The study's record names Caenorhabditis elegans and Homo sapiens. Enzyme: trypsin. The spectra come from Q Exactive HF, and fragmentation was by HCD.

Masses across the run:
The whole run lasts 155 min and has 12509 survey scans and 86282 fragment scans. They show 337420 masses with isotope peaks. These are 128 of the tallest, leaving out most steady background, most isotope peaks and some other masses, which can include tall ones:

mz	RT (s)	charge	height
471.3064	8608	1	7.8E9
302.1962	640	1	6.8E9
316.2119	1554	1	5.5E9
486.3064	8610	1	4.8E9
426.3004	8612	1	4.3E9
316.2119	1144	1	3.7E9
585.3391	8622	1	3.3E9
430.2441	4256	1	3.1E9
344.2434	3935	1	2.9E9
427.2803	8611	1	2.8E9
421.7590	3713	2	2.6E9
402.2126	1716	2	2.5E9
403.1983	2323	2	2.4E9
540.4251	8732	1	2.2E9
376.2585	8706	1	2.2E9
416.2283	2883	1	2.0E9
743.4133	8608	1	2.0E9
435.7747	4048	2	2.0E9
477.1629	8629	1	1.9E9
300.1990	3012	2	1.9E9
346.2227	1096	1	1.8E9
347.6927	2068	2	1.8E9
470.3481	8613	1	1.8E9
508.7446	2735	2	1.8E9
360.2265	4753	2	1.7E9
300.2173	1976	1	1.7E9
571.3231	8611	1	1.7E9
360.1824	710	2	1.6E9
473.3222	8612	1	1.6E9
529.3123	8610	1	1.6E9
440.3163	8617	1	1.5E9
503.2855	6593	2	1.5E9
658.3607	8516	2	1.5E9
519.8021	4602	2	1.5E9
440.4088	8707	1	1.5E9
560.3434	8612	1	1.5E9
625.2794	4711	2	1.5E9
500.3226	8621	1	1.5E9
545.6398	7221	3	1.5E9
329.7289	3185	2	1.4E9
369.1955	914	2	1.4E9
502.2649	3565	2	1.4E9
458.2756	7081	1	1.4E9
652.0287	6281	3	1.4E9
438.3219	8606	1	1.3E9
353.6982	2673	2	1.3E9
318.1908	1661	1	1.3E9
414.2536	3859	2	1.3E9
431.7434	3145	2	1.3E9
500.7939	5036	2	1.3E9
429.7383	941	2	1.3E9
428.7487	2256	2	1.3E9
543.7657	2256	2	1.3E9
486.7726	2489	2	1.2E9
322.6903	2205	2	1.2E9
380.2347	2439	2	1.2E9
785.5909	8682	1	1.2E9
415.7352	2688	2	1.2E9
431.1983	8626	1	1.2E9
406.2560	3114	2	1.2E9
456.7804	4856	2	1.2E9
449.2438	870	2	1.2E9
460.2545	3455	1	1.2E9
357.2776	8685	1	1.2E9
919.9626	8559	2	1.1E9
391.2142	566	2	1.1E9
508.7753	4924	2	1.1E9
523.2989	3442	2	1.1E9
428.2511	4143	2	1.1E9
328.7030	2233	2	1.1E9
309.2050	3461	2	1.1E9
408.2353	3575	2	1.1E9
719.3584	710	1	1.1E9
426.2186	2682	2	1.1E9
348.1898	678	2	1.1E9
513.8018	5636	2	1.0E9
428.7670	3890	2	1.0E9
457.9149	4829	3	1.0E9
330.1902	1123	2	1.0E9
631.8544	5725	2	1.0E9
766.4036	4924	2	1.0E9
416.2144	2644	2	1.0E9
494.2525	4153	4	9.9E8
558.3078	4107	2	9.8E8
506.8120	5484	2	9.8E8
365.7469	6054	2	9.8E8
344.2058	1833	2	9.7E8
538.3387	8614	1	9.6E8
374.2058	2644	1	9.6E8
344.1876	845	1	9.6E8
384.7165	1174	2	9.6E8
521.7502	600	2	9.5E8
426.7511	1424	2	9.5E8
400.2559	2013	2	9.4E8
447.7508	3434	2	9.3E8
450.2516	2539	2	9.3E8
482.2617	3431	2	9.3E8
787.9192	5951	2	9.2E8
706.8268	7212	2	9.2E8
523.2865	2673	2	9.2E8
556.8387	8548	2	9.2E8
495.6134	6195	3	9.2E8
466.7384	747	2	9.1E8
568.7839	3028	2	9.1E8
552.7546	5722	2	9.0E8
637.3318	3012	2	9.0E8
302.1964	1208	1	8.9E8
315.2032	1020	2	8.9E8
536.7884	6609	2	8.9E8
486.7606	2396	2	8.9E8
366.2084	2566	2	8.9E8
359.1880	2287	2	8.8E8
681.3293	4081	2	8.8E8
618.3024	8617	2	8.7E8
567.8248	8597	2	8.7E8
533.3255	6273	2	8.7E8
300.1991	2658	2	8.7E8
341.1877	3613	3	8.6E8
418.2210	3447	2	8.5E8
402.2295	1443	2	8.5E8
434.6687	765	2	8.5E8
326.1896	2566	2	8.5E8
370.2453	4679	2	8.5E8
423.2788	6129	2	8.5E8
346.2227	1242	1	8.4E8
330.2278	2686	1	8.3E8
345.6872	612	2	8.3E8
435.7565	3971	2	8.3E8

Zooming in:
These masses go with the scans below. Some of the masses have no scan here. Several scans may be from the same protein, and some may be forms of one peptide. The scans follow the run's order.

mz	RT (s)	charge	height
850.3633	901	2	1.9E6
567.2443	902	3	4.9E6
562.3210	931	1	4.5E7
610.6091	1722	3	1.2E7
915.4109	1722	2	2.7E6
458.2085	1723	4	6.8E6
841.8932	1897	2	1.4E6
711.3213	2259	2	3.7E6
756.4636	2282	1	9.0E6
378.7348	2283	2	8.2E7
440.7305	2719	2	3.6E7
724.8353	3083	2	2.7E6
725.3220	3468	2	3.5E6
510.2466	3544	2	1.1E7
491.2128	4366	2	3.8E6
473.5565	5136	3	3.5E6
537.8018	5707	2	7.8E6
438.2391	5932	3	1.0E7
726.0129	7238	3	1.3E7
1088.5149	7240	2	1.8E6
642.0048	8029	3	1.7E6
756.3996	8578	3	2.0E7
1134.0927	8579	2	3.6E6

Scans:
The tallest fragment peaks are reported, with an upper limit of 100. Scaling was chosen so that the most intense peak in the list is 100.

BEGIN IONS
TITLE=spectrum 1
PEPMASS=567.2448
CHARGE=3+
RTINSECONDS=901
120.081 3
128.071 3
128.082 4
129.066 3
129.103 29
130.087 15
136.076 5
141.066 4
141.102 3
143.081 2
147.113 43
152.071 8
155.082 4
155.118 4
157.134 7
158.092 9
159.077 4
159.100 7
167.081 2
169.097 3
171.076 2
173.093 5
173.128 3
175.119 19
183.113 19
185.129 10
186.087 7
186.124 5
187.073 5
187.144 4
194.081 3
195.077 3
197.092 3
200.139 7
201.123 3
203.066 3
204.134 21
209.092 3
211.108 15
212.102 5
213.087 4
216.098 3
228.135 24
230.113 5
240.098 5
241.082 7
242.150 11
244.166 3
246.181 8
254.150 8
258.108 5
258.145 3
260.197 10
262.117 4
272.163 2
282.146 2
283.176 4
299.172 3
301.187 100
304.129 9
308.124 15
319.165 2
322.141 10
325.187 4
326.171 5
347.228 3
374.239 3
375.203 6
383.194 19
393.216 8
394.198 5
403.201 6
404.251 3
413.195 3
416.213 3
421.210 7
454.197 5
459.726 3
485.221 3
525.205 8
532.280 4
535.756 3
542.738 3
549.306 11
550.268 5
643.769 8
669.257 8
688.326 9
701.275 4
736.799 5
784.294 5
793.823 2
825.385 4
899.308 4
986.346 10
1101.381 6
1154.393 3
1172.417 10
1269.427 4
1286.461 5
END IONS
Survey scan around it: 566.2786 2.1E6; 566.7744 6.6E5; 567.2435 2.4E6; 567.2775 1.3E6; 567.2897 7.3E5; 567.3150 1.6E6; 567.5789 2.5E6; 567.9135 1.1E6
Identified fragments:
y1: 147.11
y2: 204.13
y3: 301.19
y4: 416.21
y7: 688.33
y8: 825.39
y8^2: 413.20
y10^2: 485.22
y11^2: 542.74
y13^2: 643.77
y14^2: 701.28
y15^2: 736.80
y16^2: 793.82
b2: 228.14
b3: 299.17
y1-H2O: 129.10
y1-NH3: 130.09
y2-H2O: 186.12
y3-H2O: 283.18
b2-NH3: 211.11
b3-NH3: 282.15
a2: 200.14
Proposed sequence: LNADSDDGSHGSQDPGK
Est. probability: 99%

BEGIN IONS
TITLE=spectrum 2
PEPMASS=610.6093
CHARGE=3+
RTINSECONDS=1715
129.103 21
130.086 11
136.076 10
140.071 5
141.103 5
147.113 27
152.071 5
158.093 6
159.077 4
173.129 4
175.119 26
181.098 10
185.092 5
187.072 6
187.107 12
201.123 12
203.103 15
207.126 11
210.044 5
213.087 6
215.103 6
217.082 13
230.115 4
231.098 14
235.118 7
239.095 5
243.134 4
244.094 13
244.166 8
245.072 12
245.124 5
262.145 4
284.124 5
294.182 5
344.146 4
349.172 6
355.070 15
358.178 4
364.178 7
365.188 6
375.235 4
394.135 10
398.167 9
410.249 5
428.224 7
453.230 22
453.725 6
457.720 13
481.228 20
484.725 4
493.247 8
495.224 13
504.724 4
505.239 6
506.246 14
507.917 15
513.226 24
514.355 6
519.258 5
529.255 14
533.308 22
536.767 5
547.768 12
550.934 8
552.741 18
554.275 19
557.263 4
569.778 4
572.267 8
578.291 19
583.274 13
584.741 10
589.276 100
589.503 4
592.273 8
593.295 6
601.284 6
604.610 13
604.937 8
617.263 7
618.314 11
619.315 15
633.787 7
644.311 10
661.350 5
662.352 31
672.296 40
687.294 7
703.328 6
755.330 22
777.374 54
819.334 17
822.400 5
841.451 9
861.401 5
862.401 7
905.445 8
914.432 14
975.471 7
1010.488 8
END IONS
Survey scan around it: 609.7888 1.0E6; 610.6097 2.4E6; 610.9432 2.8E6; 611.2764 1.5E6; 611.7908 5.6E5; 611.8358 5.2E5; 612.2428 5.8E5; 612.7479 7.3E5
Identified fragments:
y1: 175.12
y3: 375.24
y5: 533.31
y6: 662.35
y7: 777.37
y8: 914.43
y8^2: 457.72
y9^2: 506.25
y14^3: 529.26
y15^3: 572.27
b3: 344.15
b5: 557.26
b6: 672.30
b7: 819.33
b10^2: 584.74
y1-NH3: 158.09
y2-NH3: 245.12
b7-CH4SO: 755.33
a2: 217.08
p-CH4SO^3: 589.28
p-H2O^3: 604.61
p-NH3^3: 604.94
int. VRGD: 428.22
Proposed sequence: DEVRGDM(+15.99)PHDEGTLSR
Est. probability: 99%
Likely co-fragmented peptide: M(+15.99)PINEPATSDK, charge 2, m/z 609.79; its peaks: y1 147.11, y3 349.17, b3 358.18, y6 618.31, y8 861.40

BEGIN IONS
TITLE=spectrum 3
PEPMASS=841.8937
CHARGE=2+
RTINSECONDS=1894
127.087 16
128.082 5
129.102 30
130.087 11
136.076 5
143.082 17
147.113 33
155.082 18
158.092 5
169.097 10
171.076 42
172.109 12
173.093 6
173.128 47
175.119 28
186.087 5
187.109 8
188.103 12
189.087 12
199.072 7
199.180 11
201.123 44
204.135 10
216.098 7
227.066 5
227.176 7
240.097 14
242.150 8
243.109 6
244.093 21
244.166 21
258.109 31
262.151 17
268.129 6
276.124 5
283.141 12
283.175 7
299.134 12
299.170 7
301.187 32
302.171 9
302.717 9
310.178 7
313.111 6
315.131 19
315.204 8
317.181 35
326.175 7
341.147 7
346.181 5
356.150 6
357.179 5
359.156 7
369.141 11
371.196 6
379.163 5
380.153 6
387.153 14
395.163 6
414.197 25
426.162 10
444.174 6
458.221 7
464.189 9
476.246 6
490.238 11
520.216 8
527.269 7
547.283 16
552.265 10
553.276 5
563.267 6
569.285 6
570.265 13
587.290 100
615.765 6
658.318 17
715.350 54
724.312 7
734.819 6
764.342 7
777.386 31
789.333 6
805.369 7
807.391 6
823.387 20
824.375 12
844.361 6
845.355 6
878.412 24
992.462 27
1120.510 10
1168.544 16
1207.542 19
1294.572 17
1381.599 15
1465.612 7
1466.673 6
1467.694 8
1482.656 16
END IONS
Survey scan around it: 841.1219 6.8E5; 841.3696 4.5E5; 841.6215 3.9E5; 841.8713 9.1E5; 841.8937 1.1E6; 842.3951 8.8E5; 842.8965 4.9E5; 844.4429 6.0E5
Identified fragments:
y1: 175.12
y3: 346.18
y5: 490.24
y6: 587.29
y7: 658.32
y8: 715.35
y9: 878.41
y10: 992.46
y11: 1120.51
y12: 1207.54
y13: 1294.57
y14: 1381.60
y15: 1482.66
b2: 201.12
b3: 302.17
b6: 563.27
b8: 805.37
y1-NH3: 158.09
y6-H2O: 569.29
y6-NH3: 570.27
y15-NH3: 1465.61
b4-H2O: 371.20
b5-H2O: 458.22
a2: 173.13
int. GAPG: 283.14
int. PGSG: 299.13
immonium Y: 136.08
Proposed sequence: TVTSSSQNYGAPGSGNR
Est. probability: 99%

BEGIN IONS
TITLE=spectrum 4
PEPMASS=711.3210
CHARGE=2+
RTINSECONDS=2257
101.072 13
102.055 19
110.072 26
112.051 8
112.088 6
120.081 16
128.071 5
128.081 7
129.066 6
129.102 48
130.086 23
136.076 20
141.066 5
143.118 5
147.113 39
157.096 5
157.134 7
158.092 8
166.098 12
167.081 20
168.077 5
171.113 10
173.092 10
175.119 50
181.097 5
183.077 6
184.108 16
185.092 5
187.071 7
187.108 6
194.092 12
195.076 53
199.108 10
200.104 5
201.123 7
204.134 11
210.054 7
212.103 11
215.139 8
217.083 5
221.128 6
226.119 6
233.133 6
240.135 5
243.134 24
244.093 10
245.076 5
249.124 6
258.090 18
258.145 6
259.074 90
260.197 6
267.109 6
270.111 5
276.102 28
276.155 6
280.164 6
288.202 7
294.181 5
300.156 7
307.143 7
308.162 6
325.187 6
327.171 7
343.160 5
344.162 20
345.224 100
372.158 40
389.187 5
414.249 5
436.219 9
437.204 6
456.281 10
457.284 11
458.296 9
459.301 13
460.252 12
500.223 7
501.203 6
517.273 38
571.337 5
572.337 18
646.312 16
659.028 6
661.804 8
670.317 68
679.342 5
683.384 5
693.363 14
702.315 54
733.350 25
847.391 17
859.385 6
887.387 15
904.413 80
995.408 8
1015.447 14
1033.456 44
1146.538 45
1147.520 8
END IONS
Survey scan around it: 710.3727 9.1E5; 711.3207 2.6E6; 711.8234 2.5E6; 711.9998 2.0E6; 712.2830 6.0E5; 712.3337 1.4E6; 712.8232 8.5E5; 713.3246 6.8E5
Identified fragments:
y1: 175.12
y2: 288.20
y3: 345.22
y4: 460.25
y5: 517.27
y6: 646.31
y7: 733.35
y8: 847.39
y9: 904.41
y10: 1033.46
y11: 1146.54
b2: 276.10
b3: 389.19
y1-NH3: 158.09
y9-NH3: 887.39
y10-H2O: 1015.45
b2-CH4SO: 212.10
b2-H2O: 258.09
b2-NH3: 259.07
b3-CH4SO: 325.19
b3-NH3: 372.16
b4-H2O: 500.22
b4-NH3: 501.20
a1: 101.07
p-H2O^2: 702.32
int. GL-CO: 143.12
int. GL: 171.11
int. EG: 187.07
int. LE-CO: 215.14
int. SE: 217.08
int. LE: 243.13
int. LEG: 300.16
int. GN(+0.98)GL: 343.16
immonium E: 102.06
immonium R-NH3: 112.09
Proposed sequence: QM(+15.99)LEGNSEGN(+0.98)GLR
Est. probability: 99%

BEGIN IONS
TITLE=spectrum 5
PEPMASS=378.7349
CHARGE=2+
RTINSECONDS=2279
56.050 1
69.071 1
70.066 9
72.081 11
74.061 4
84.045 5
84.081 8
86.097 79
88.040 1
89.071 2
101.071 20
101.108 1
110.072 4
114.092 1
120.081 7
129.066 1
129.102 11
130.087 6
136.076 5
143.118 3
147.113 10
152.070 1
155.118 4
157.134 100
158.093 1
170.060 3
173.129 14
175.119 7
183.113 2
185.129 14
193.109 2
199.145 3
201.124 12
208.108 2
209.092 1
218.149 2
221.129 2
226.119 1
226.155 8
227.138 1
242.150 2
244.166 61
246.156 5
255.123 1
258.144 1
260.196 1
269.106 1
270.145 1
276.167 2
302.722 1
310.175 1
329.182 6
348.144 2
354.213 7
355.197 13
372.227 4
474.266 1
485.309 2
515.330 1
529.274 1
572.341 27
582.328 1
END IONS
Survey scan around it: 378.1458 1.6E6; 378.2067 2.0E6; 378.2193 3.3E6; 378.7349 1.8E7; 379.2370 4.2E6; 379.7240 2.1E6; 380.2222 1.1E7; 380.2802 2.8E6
Identified fragments:
y1: 147.11
y2: 244.17
y3: 372.23
y4: 485.31
y5: 572.34
b2: 185.13
y1-H2O: 129.10
y1-NH3: 130.09
y2-H2O: 226.16
y2-NH3: 227.14
y3-H2O: 354.21
y3-NH3: 355.20
a2: 157.13
int. IS-CO: 173.13
int. IS-H2O: 183.11
int. IS: 201.12
int. QP: 226.12
int. IQ: 242.15
int. SIQ: 329.18
immonium P: 70.07
immonium Q-NH3: 84.05
immonium K-NH3: 84.08
immonium L/I: 86.10
immonium Q: 101.07
immonium K: 101.11
Proposed sequence: AISIQPK
Est. probability: 85%

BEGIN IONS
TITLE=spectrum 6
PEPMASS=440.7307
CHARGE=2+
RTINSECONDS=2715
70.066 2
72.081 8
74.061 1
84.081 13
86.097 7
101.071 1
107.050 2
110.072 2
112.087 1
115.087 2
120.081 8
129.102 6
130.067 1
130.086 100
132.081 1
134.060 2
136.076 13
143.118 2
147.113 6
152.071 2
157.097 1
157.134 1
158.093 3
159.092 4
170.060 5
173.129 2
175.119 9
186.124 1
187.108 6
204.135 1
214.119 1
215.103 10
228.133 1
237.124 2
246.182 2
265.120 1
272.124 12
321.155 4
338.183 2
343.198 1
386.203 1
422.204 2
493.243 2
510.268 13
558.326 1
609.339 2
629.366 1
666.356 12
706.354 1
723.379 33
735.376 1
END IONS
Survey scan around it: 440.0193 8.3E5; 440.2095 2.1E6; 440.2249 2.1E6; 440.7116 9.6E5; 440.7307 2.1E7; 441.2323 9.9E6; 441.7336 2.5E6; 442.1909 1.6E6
Identified fragments: no assignments
Proposed sequence: no confident match

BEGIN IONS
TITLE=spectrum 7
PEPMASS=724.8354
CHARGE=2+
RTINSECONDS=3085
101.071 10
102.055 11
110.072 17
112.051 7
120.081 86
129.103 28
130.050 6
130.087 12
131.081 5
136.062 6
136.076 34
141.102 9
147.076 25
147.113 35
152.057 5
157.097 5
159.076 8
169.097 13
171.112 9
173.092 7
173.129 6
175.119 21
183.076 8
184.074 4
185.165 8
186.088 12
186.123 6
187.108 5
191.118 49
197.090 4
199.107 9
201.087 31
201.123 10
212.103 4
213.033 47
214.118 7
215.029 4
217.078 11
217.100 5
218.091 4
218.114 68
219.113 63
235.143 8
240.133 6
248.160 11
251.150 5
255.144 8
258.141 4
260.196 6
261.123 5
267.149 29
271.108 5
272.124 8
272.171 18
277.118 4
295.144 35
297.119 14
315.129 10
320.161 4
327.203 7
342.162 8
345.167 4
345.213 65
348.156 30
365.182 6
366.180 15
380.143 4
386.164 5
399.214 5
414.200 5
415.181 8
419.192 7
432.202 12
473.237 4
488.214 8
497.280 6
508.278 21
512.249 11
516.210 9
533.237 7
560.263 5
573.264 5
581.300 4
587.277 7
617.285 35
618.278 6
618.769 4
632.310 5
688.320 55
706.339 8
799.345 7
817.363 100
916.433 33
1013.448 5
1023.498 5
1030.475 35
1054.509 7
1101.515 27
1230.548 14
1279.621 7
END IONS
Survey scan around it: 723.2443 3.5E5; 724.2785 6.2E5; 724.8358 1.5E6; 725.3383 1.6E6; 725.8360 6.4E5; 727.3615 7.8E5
Identified fragments:
y1: 175.12
y2: 272.17
y3: 432.20
y4: 560.26
y5: 617.29
y6: 688.32
y7: 817.36
y8: 916.43
y9: 1030.48
y10: 1101.52
y11: 1230.55
b2: 219.11
b3: 348.16
b4: 419.19
b5: 533.24
b6: 632.31
y2-NH3: 255.14
y3-NH3: 415.18
y7-H2O: 799.35
y9-NH3: 1013.45
b5-NH3: 516.21
a2: 191.12
a3: 320.16
int. AE-CO: 173.09
int. AE-H2O: 183.08
int. AN: 186.09
int. NV-CO: 186.12
int. AE: 201.09
int. NV: 214.12
int. AEA: 272.12
int. EAN-H2O: 297.12
int. EAN: 315.13
int. EANV: 414.20
immonium Q: 101.07
immonium E: 102.06
immonium F: 120.08
Proposed sequence: FAEANVEAGQC(+57.02)PR
Est. probability: 99%

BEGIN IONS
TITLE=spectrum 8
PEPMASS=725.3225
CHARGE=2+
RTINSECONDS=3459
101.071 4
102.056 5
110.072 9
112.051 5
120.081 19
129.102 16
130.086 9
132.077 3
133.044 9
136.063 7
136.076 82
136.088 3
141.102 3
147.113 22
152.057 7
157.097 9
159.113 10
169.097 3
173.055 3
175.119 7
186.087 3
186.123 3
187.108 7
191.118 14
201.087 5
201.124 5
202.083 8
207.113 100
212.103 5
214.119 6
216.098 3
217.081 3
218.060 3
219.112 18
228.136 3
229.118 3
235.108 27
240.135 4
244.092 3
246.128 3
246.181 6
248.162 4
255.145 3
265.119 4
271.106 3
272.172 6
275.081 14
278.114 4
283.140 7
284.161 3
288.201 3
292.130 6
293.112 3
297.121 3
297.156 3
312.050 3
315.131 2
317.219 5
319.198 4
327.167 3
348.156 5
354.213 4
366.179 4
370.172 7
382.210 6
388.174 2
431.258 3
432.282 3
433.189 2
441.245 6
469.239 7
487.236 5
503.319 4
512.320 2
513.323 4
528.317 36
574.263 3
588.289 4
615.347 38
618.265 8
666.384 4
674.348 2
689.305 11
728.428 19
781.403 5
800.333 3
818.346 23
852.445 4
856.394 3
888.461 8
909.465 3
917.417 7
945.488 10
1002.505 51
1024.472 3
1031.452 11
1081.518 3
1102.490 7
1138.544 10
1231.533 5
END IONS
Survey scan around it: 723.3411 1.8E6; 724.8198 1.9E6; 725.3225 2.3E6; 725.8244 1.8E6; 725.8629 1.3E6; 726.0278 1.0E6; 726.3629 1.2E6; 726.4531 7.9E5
Compared with scan 7, this peptide measures about 0.97 Da heavier. The peaks in common include scan 7's b2, b3, y1 and y2. Moved by the same mass: that scan's y5 to 618.27, y6 to 689.31, y7 to 818.35, y8 to 917.42, y9 to 1031.45.
Identified fragments:
y1: 175.12
y2: 272.17
y5: 618.27
y6: 689.31
y7: 818.35
y8: 917.42
y9: 1031.45
y10: 1102.49
y11: 1231.53
b2: 219.11
b3: 348.16
y2-NH3: 255.15
y7-H2O: 800.33
a2: 191.12
immonium E: 102.06
immonium F: 120.08
immonium C(cam): 133.04
Proposed sequence: FAEANVEAGQ(+0.98)C(+57.02)PR
Est. probability: 90%

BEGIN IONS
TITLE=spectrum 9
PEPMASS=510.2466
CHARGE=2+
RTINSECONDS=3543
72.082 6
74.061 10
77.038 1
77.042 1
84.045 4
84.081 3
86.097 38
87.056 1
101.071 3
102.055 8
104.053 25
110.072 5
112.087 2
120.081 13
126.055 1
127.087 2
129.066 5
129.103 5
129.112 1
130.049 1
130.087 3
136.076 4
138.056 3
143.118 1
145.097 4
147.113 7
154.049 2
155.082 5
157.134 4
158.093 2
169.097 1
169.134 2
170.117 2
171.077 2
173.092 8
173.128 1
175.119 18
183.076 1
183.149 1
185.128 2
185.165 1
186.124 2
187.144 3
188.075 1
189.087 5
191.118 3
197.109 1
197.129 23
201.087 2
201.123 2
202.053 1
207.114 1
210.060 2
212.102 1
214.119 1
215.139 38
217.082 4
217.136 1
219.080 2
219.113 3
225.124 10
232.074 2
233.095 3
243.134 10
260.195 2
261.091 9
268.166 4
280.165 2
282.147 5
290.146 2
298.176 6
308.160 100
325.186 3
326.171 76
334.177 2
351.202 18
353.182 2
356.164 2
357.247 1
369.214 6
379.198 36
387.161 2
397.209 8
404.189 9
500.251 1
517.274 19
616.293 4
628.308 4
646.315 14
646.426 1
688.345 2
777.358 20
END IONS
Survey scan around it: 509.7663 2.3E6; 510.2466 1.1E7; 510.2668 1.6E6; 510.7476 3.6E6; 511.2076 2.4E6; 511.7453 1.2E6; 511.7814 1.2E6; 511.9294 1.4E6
Identified fragments:
y1: 175.12
y2: 290.15
y3: 404.19
y4: 517.27
y5: 646.32
y6: 777.36
b2: 243.13
y1-NH3: 158.09
y3-NH3: 387.16
y4-NH3: 500.25
y5-H2O: 628.31
b2-H2O: 225.12
b3-H2O: 356.16
a1: 102.06
a2: 215.14
immonium E-H2O: 84.05
immonium L/I: 86.10
immonium N: 87.06
immonium M: 104.05
immonium R-NH3: 112.09
immonium R: 129.11
Proposed sequence: EIMELNDR
Est. probability: 99%

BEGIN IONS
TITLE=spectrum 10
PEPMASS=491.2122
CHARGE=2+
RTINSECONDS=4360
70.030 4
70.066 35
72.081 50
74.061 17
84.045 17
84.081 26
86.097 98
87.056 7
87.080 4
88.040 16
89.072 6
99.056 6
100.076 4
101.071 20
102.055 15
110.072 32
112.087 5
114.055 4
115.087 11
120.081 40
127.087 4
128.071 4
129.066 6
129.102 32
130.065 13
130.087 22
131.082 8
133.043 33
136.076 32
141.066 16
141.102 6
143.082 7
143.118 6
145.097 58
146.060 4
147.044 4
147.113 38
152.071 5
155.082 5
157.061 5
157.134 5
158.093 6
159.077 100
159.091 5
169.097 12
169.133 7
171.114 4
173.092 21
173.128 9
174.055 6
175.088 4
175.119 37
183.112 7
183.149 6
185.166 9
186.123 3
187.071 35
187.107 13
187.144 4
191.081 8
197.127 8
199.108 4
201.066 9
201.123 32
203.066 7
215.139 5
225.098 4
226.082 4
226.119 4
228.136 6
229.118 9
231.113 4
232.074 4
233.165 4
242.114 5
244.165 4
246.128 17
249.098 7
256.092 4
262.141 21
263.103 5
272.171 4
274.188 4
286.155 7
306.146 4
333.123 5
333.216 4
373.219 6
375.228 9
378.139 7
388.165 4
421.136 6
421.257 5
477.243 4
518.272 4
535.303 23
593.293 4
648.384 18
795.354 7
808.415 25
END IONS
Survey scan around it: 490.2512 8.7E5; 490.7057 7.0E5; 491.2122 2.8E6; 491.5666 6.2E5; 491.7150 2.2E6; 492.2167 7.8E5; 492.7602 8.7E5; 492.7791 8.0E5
Identified fragments:
y1: 147.11
y2: 262.14
y3: 375.23
y7: 795.35
b2: 187.07
b4: 421.14
y1-H2O: 129.10
y1-NH3: 130.09
b3-H2O: 256.09
a2: 159.08
immonium K-NH3: 84.08
immonium L/I: 86.10
immonium D: 88.04
Proposed sequence: ADSM(+15.99)ADIDK
Est. probability: 40%

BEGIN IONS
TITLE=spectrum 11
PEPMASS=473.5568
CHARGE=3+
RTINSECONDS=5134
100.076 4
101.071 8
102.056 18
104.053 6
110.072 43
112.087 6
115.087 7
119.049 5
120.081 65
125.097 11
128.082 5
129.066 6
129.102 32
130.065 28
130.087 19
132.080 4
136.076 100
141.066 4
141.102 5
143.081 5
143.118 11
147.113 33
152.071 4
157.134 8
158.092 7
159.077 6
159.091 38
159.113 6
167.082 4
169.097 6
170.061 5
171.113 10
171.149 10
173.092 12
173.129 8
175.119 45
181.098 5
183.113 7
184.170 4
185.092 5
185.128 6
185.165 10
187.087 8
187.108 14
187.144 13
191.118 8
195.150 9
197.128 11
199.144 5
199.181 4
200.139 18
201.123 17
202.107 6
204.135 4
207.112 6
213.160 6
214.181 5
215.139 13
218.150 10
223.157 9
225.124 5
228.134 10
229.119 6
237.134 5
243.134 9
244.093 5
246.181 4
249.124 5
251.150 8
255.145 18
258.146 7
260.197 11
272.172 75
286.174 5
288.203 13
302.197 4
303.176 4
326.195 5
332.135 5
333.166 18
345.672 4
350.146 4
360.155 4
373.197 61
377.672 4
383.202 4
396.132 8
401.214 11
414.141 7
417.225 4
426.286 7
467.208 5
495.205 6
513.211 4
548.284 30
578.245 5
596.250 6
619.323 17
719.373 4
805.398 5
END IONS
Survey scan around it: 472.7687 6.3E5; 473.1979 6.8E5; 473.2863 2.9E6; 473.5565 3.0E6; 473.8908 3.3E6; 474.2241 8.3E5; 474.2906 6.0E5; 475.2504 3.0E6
Identified fragments:
y1: 175.12
y2: 272.17
y3: 401.21
y4: 548.28
y5: 619.32
y6: 805.40
b3: 414.14
b4: 513.21
y1-NH3: 158.09
y2-NH3: 255.15
y3-H2O: 383.20
b3-CH4SO: 350.15
b3-H2O: 396.13
b4-H2O: 495.21
b5-H2O: 596.25
a1: 102.06
immonium M: 104.05
immonium H: 110.07
immonium R-NH3: 112.09
immonium F: 120.08
immonium W: 159.09
Proposed sequence: EM(+15.99)HVTWAFEPR
Est. probability: 99%

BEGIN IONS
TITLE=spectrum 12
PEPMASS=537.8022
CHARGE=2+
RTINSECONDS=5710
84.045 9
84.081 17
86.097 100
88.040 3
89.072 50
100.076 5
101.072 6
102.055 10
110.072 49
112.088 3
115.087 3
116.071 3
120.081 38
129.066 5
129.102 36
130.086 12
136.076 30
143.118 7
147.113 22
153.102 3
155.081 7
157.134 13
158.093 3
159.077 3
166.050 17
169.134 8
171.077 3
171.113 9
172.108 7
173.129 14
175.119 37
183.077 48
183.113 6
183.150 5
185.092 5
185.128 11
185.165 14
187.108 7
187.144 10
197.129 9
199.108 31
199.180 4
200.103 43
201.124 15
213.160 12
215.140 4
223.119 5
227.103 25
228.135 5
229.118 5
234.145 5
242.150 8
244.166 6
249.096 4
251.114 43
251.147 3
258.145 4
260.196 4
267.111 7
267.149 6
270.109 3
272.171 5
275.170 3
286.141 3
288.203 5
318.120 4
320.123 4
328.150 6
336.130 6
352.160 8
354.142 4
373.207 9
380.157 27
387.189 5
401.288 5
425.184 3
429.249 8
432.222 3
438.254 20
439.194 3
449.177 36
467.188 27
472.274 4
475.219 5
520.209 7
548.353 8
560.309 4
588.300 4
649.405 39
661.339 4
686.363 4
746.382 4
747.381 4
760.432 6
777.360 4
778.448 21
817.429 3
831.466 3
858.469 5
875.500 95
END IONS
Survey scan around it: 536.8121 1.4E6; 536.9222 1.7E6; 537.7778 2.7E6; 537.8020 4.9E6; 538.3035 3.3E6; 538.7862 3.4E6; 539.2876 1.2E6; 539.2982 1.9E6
Identified fragments:
y1: 175.12
y2: 288.20
y3: 401.29
y4: 548.35
y5: 649.41
y6: 778.45
y7: 875.50
y7^2: 438.25
b2: 200.10
y1-NH3: 158.09
y6-H2O: 760.43
y7-NH3: 858.47
y7-H2O^2: 429.25
b2-NH3: 183.08
a2: 172.11
int. PET: 328.15
int. PETF: 475.22
int. PETFL: 588.30
immonium E-H2O: 84.05
immonium L/I: 86.10
immonium Q: 101.07
immonium E: 102.06
immonium R-NH3: 112.09
immonium F: 120.08
Proposed sequence: AQPETFLLR
Est. probability: 99%

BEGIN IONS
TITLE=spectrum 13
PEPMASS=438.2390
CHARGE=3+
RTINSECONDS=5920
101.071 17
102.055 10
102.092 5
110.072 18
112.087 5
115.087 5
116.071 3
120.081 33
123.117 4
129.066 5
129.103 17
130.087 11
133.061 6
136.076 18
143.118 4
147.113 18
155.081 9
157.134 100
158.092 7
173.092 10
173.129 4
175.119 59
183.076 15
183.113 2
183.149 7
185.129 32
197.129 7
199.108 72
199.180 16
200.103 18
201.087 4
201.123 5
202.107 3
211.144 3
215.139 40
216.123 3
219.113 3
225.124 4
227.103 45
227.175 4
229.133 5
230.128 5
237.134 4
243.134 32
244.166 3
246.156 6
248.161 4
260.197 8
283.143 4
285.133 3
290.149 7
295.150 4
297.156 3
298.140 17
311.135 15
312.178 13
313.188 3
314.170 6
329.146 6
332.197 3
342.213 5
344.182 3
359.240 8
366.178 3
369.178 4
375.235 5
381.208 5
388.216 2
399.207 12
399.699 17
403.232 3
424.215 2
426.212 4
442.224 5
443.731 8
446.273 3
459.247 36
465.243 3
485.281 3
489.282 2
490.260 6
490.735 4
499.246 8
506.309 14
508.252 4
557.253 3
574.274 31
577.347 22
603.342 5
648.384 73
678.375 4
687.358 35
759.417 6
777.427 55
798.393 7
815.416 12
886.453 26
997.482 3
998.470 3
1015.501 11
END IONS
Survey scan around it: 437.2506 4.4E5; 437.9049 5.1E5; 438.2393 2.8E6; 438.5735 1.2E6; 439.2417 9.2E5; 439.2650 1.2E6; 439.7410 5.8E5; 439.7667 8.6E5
Identified fragments:
y1: 175.12
y2: 312.18
y3: 459.25
y3^2: 230.13
y4: 574.27
y5: 687.36
y5^2: 344.18
y6: 815.42
y7: 886.45
y7^2: 443.73
y8: 1015.50
y8^2: 508.25
b2: 185.13
y1-NH3: 158.09
y2-NH3: 295.15
y3-NH3: 442.22
y6-NH3: 798.39
y6-H2O^2: 399.21
y6-NH3^2: 399.70
y8-H2O: 997.48
y8-NH3: 998.47
y8-H2O^2: 499.25
a2: 157.13
int. EAQ-H2O: 311.14
int. AQL: 313.19
int. IEA: 314.17
int. EAQ: 329.15
immonium Q: 101.07
immonium E: 102.06
immonium H: 110.07
immonium R-NH3: 112.09
immonium F: 120.08
Proposed sequence: ALIEAQLDFHR
Est. probability: 99%

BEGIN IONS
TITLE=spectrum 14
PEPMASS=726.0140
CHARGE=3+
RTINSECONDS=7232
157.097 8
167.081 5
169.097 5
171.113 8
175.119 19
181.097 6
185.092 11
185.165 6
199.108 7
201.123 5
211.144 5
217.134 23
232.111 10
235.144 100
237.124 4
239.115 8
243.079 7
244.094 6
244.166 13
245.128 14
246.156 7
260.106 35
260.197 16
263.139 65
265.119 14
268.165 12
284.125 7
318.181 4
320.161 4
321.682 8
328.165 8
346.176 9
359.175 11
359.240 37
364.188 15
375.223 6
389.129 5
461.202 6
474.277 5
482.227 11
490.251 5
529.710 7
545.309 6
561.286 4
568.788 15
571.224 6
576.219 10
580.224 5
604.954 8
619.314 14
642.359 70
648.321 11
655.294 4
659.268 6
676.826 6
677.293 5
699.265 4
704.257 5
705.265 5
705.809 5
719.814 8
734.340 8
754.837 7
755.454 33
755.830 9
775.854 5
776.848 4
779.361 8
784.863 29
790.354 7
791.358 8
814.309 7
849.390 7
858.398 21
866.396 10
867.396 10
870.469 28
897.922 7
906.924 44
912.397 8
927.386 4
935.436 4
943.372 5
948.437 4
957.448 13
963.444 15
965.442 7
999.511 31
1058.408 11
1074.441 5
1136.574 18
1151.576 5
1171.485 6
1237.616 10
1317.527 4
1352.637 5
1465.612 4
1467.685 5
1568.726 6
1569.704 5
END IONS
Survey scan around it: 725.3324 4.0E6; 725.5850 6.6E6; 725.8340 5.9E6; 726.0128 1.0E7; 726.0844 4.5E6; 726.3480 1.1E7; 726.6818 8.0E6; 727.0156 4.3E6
Identified fragments:
y1: 175.12
y2: 246.16
y3: 359.24
y5: 545.31
y6: 642.36
y6^2: 321.68
y8: 870.47
y9: 999.51
y10: 1136.57
y10^2: 568.79
y11: 1237.62
y11^2: 619.31
y12: 1352.64
y12^2: 676.83
y13: 1467.69
y13^2: 734.34
y14: 1568.73
y14^2: 784.86
y15^2: 858.40
y16^2: 906.92
y16^3: 604.95
y17^2: 957.45
b2: 263.14
b3: 364.19
y14-H2O^2: 775.85
y15-H2O^2: 849.39
y16-H2O^2: 897.92
y17-H2O^2: 948.44
b2-H2O: 245.13
b3-H2O: 346.18
a2: 235.14
int. PA: 169.10
int. TP-CO: 171.11
int. TP-H2O: 181.10
int. TP: 199.11
int. LP: 211.14
int. YT-CO: 237.12
int. TH: 239.12
int. YT: 265.12
int. PAD: 284.13
int. PFTD: 461.20
Proposed sequence: VYTPFTDDTHEDLPADIAR
Est. probability: 99%

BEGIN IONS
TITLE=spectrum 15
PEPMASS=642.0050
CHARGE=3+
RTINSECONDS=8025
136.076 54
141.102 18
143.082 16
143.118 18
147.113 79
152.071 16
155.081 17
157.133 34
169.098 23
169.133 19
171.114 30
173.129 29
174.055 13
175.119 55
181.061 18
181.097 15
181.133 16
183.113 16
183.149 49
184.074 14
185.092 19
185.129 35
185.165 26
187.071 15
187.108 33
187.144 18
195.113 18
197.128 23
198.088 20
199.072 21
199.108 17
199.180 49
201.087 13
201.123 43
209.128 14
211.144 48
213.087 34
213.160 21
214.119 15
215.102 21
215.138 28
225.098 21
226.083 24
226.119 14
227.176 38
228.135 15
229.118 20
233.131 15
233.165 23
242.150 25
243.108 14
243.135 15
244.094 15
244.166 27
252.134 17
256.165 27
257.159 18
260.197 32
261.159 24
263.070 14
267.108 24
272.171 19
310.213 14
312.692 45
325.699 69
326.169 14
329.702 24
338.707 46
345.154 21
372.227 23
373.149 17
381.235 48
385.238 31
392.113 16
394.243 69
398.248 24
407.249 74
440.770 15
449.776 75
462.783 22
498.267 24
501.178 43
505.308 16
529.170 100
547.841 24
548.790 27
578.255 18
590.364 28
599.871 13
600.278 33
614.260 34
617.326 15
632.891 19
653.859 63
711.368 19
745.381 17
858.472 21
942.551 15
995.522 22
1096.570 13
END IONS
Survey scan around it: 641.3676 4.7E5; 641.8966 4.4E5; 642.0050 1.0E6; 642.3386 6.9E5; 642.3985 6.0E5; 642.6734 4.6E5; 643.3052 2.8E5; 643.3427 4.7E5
Identified fragments:
y1: 147.11
y2: 260.20
y5: 617.33
y6: 745.38
y7: 858.47
y8: 995.52
y8^2: 498.27
y9: 1096.57
y9^2: 548.79
y11^2: 653.86
b2: 243.11
b12^2: 711.37
b2-H2O: 225.10
b2-NH3: 226.08
b3-NH3: 373.15
b5-H2O: 600.28
Proposed sequence: QNFLDPLTHLQNNELK
Est. probability: 99%

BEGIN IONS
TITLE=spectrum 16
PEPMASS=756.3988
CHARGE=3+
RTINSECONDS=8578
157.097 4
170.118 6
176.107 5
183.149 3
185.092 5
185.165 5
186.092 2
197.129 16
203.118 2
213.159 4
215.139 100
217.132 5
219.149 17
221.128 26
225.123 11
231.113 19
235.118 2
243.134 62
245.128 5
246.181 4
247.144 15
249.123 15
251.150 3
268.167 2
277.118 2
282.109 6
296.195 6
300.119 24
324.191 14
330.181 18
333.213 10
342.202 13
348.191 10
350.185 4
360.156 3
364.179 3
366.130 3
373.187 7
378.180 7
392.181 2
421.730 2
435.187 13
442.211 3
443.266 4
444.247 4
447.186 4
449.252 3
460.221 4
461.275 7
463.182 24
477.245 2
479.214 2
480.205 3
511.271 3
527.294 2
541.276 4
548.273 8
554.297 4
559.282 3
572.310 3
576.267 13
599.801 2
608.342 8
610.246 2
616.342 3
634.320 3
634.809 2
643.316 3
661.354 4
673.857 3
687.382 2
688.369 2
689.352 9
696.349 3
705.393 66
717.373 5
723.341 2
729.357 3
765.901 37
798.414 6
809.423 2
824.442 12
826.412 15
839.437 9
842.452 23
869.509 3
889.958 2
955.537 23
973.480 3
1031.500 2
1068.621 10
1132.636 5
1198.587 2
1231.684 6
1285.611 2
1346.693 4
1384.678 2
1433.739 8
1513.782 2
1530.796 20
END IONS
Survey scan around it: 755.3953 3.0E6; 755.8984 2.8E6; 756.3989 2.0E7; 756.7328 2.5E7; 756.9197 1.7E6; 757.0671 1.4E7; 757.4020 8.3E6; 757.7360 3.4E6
Identified fragments:
y2: 246.18
y3: 333.21
y4: 461.28
y5: 608.34
y6: 705.39
y7: 842.45
y7^2: 421.73
y8: 955.54
y9: 1068.62
y10: 1231.68
y10^2: 616.34
y11^2: 673.86
y12: 1433.74
y12^2: 717.37
y13: 1530.80
y13^2: 765.90
y14^2: 839.44
y15^2: 889.96
b2: 243.13
b3: 342.20
y4-H2O: 443.27
y4-NH3: 444.25
y6-H2O: 687.38
y6-NH3: 688.37
y7-H2O: 824.44
y13-NH3: 1513.78
b2-H2O: 225.12
b3-H2O: 324.19
b5-H2O: 572.31
a2: 215.14
int. PS-CO: 157.10
int. PS: 185.09
int. IV-CO: 185.17
int. IV: 213.16
int. FP-CO: 217.13
int. VF-CO: 219.15
int. FT-CO: 221.13
int. FT-H2O: 231.11
int. HP: 235.12
int. FP: 245.13
int. VF: 247.14
int. FT: 249.12
int. LH: 251.15
int. PSD-H2O: 282.11
int. PSD: 300.12
int. VFT-H2O: 330.18
int. VFT: 348.19
int. SDY: 366.13
int. PFQ: 373.19
int. DYI: 392.18
int. FPSD: 447.19
int. PFQS: 460.22
int. PSDY: 463.18
int. SDYI: 479.21
int. YILH: 527.29
int. PSDYI: 576.27
int. PSDYIL: 689.35
Proposed sequence: EIVFTFPSDYILHPFQSVK
Est. probability: 99%

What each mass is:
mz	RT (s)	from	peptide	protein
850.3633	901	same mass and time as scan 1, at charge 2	LNADSDDGSHGSQDPGK	msi-1
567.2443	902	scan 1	LNADSDDGSHGSQDPGK	msi-1
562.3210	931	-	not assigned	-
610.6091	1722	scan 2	DEVRGDM(+15.99)PHDEGTLSR	clik-1
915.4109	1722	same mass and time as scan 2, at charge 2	DEVRGDM(+15.99)PHDEGTLSR	clik-1
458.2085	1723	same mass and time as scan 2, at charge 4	DEVRGDM(+15.99)PHDEGTLSR	clik-1
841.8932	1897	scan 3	TVTSSSQNYGAPGSGNR	mua-6
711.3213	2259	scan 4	QM(+15.99)LEGNSEGN(+0.98)GLR	mua-6
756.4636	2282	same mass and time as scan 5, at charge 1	AISIQPK	rmd-2
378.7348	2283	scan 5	AISIQPK	rmd-2
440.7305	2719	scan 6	not assigned	-
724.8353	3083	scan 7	FAEANVEAGQC(+57.02)PR	Transmembrane protein (Q19393)
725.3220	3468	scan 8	FAEANVEAGQ(+0.98)C(+57.02)PR	Transmembrane protein (Q19393)
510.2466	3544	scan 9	EIMELNDR	mua-6
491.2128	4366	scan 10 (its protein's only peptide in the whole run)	ADSM(+15.99)ADIDK (only a guess)	eff-1, if the peptide is right (rests on one peptide)
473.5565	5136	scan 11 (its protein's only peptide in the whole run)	EM(+15.99)HVTWAFEPR	tiar-2 (rests on one peptide)
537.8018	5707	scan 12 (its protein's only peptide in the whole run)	AQPETFLLR	lron-3 (rests on one peptide)
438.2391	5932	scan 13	ALIEAQLDFHR	unc-57
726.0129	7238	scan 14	VYTPFTDDTHEDLPADIAR	clik-1
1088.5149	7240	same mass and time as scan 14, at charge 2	VYTPFTDDTHEDLPADIAR	clik-1
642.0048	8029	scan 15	QNFLDPLTHLQNNELK	unc-57
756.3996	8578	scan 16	EIVFTFPSDYILHPFQSVK	mua-6
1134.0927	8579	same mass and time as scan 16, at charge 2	EIVFTFPSDYILHPFQSVK	mua-6

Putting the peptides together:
- Scans 2 and 14: 2 peptides of Calponin-like protein OV9M (clik-1, Q23050). These scans cover residues 271-286 and 349-367 of its 406 residues.
- Scans 3, 4, 9 and 16: 4 peptides of Intermediate filament protein ifa-2 (mua-6, O02365). These scans cover residues 20-36, 74-81, 415-427 and 508-526 of its 581 residues.
- Scans 13 and 15: 2 peptides of Endophilin-A homolog (unc-57, B1V8A0). These scans cover residues 137-152 and 215-225 of its 381 residues.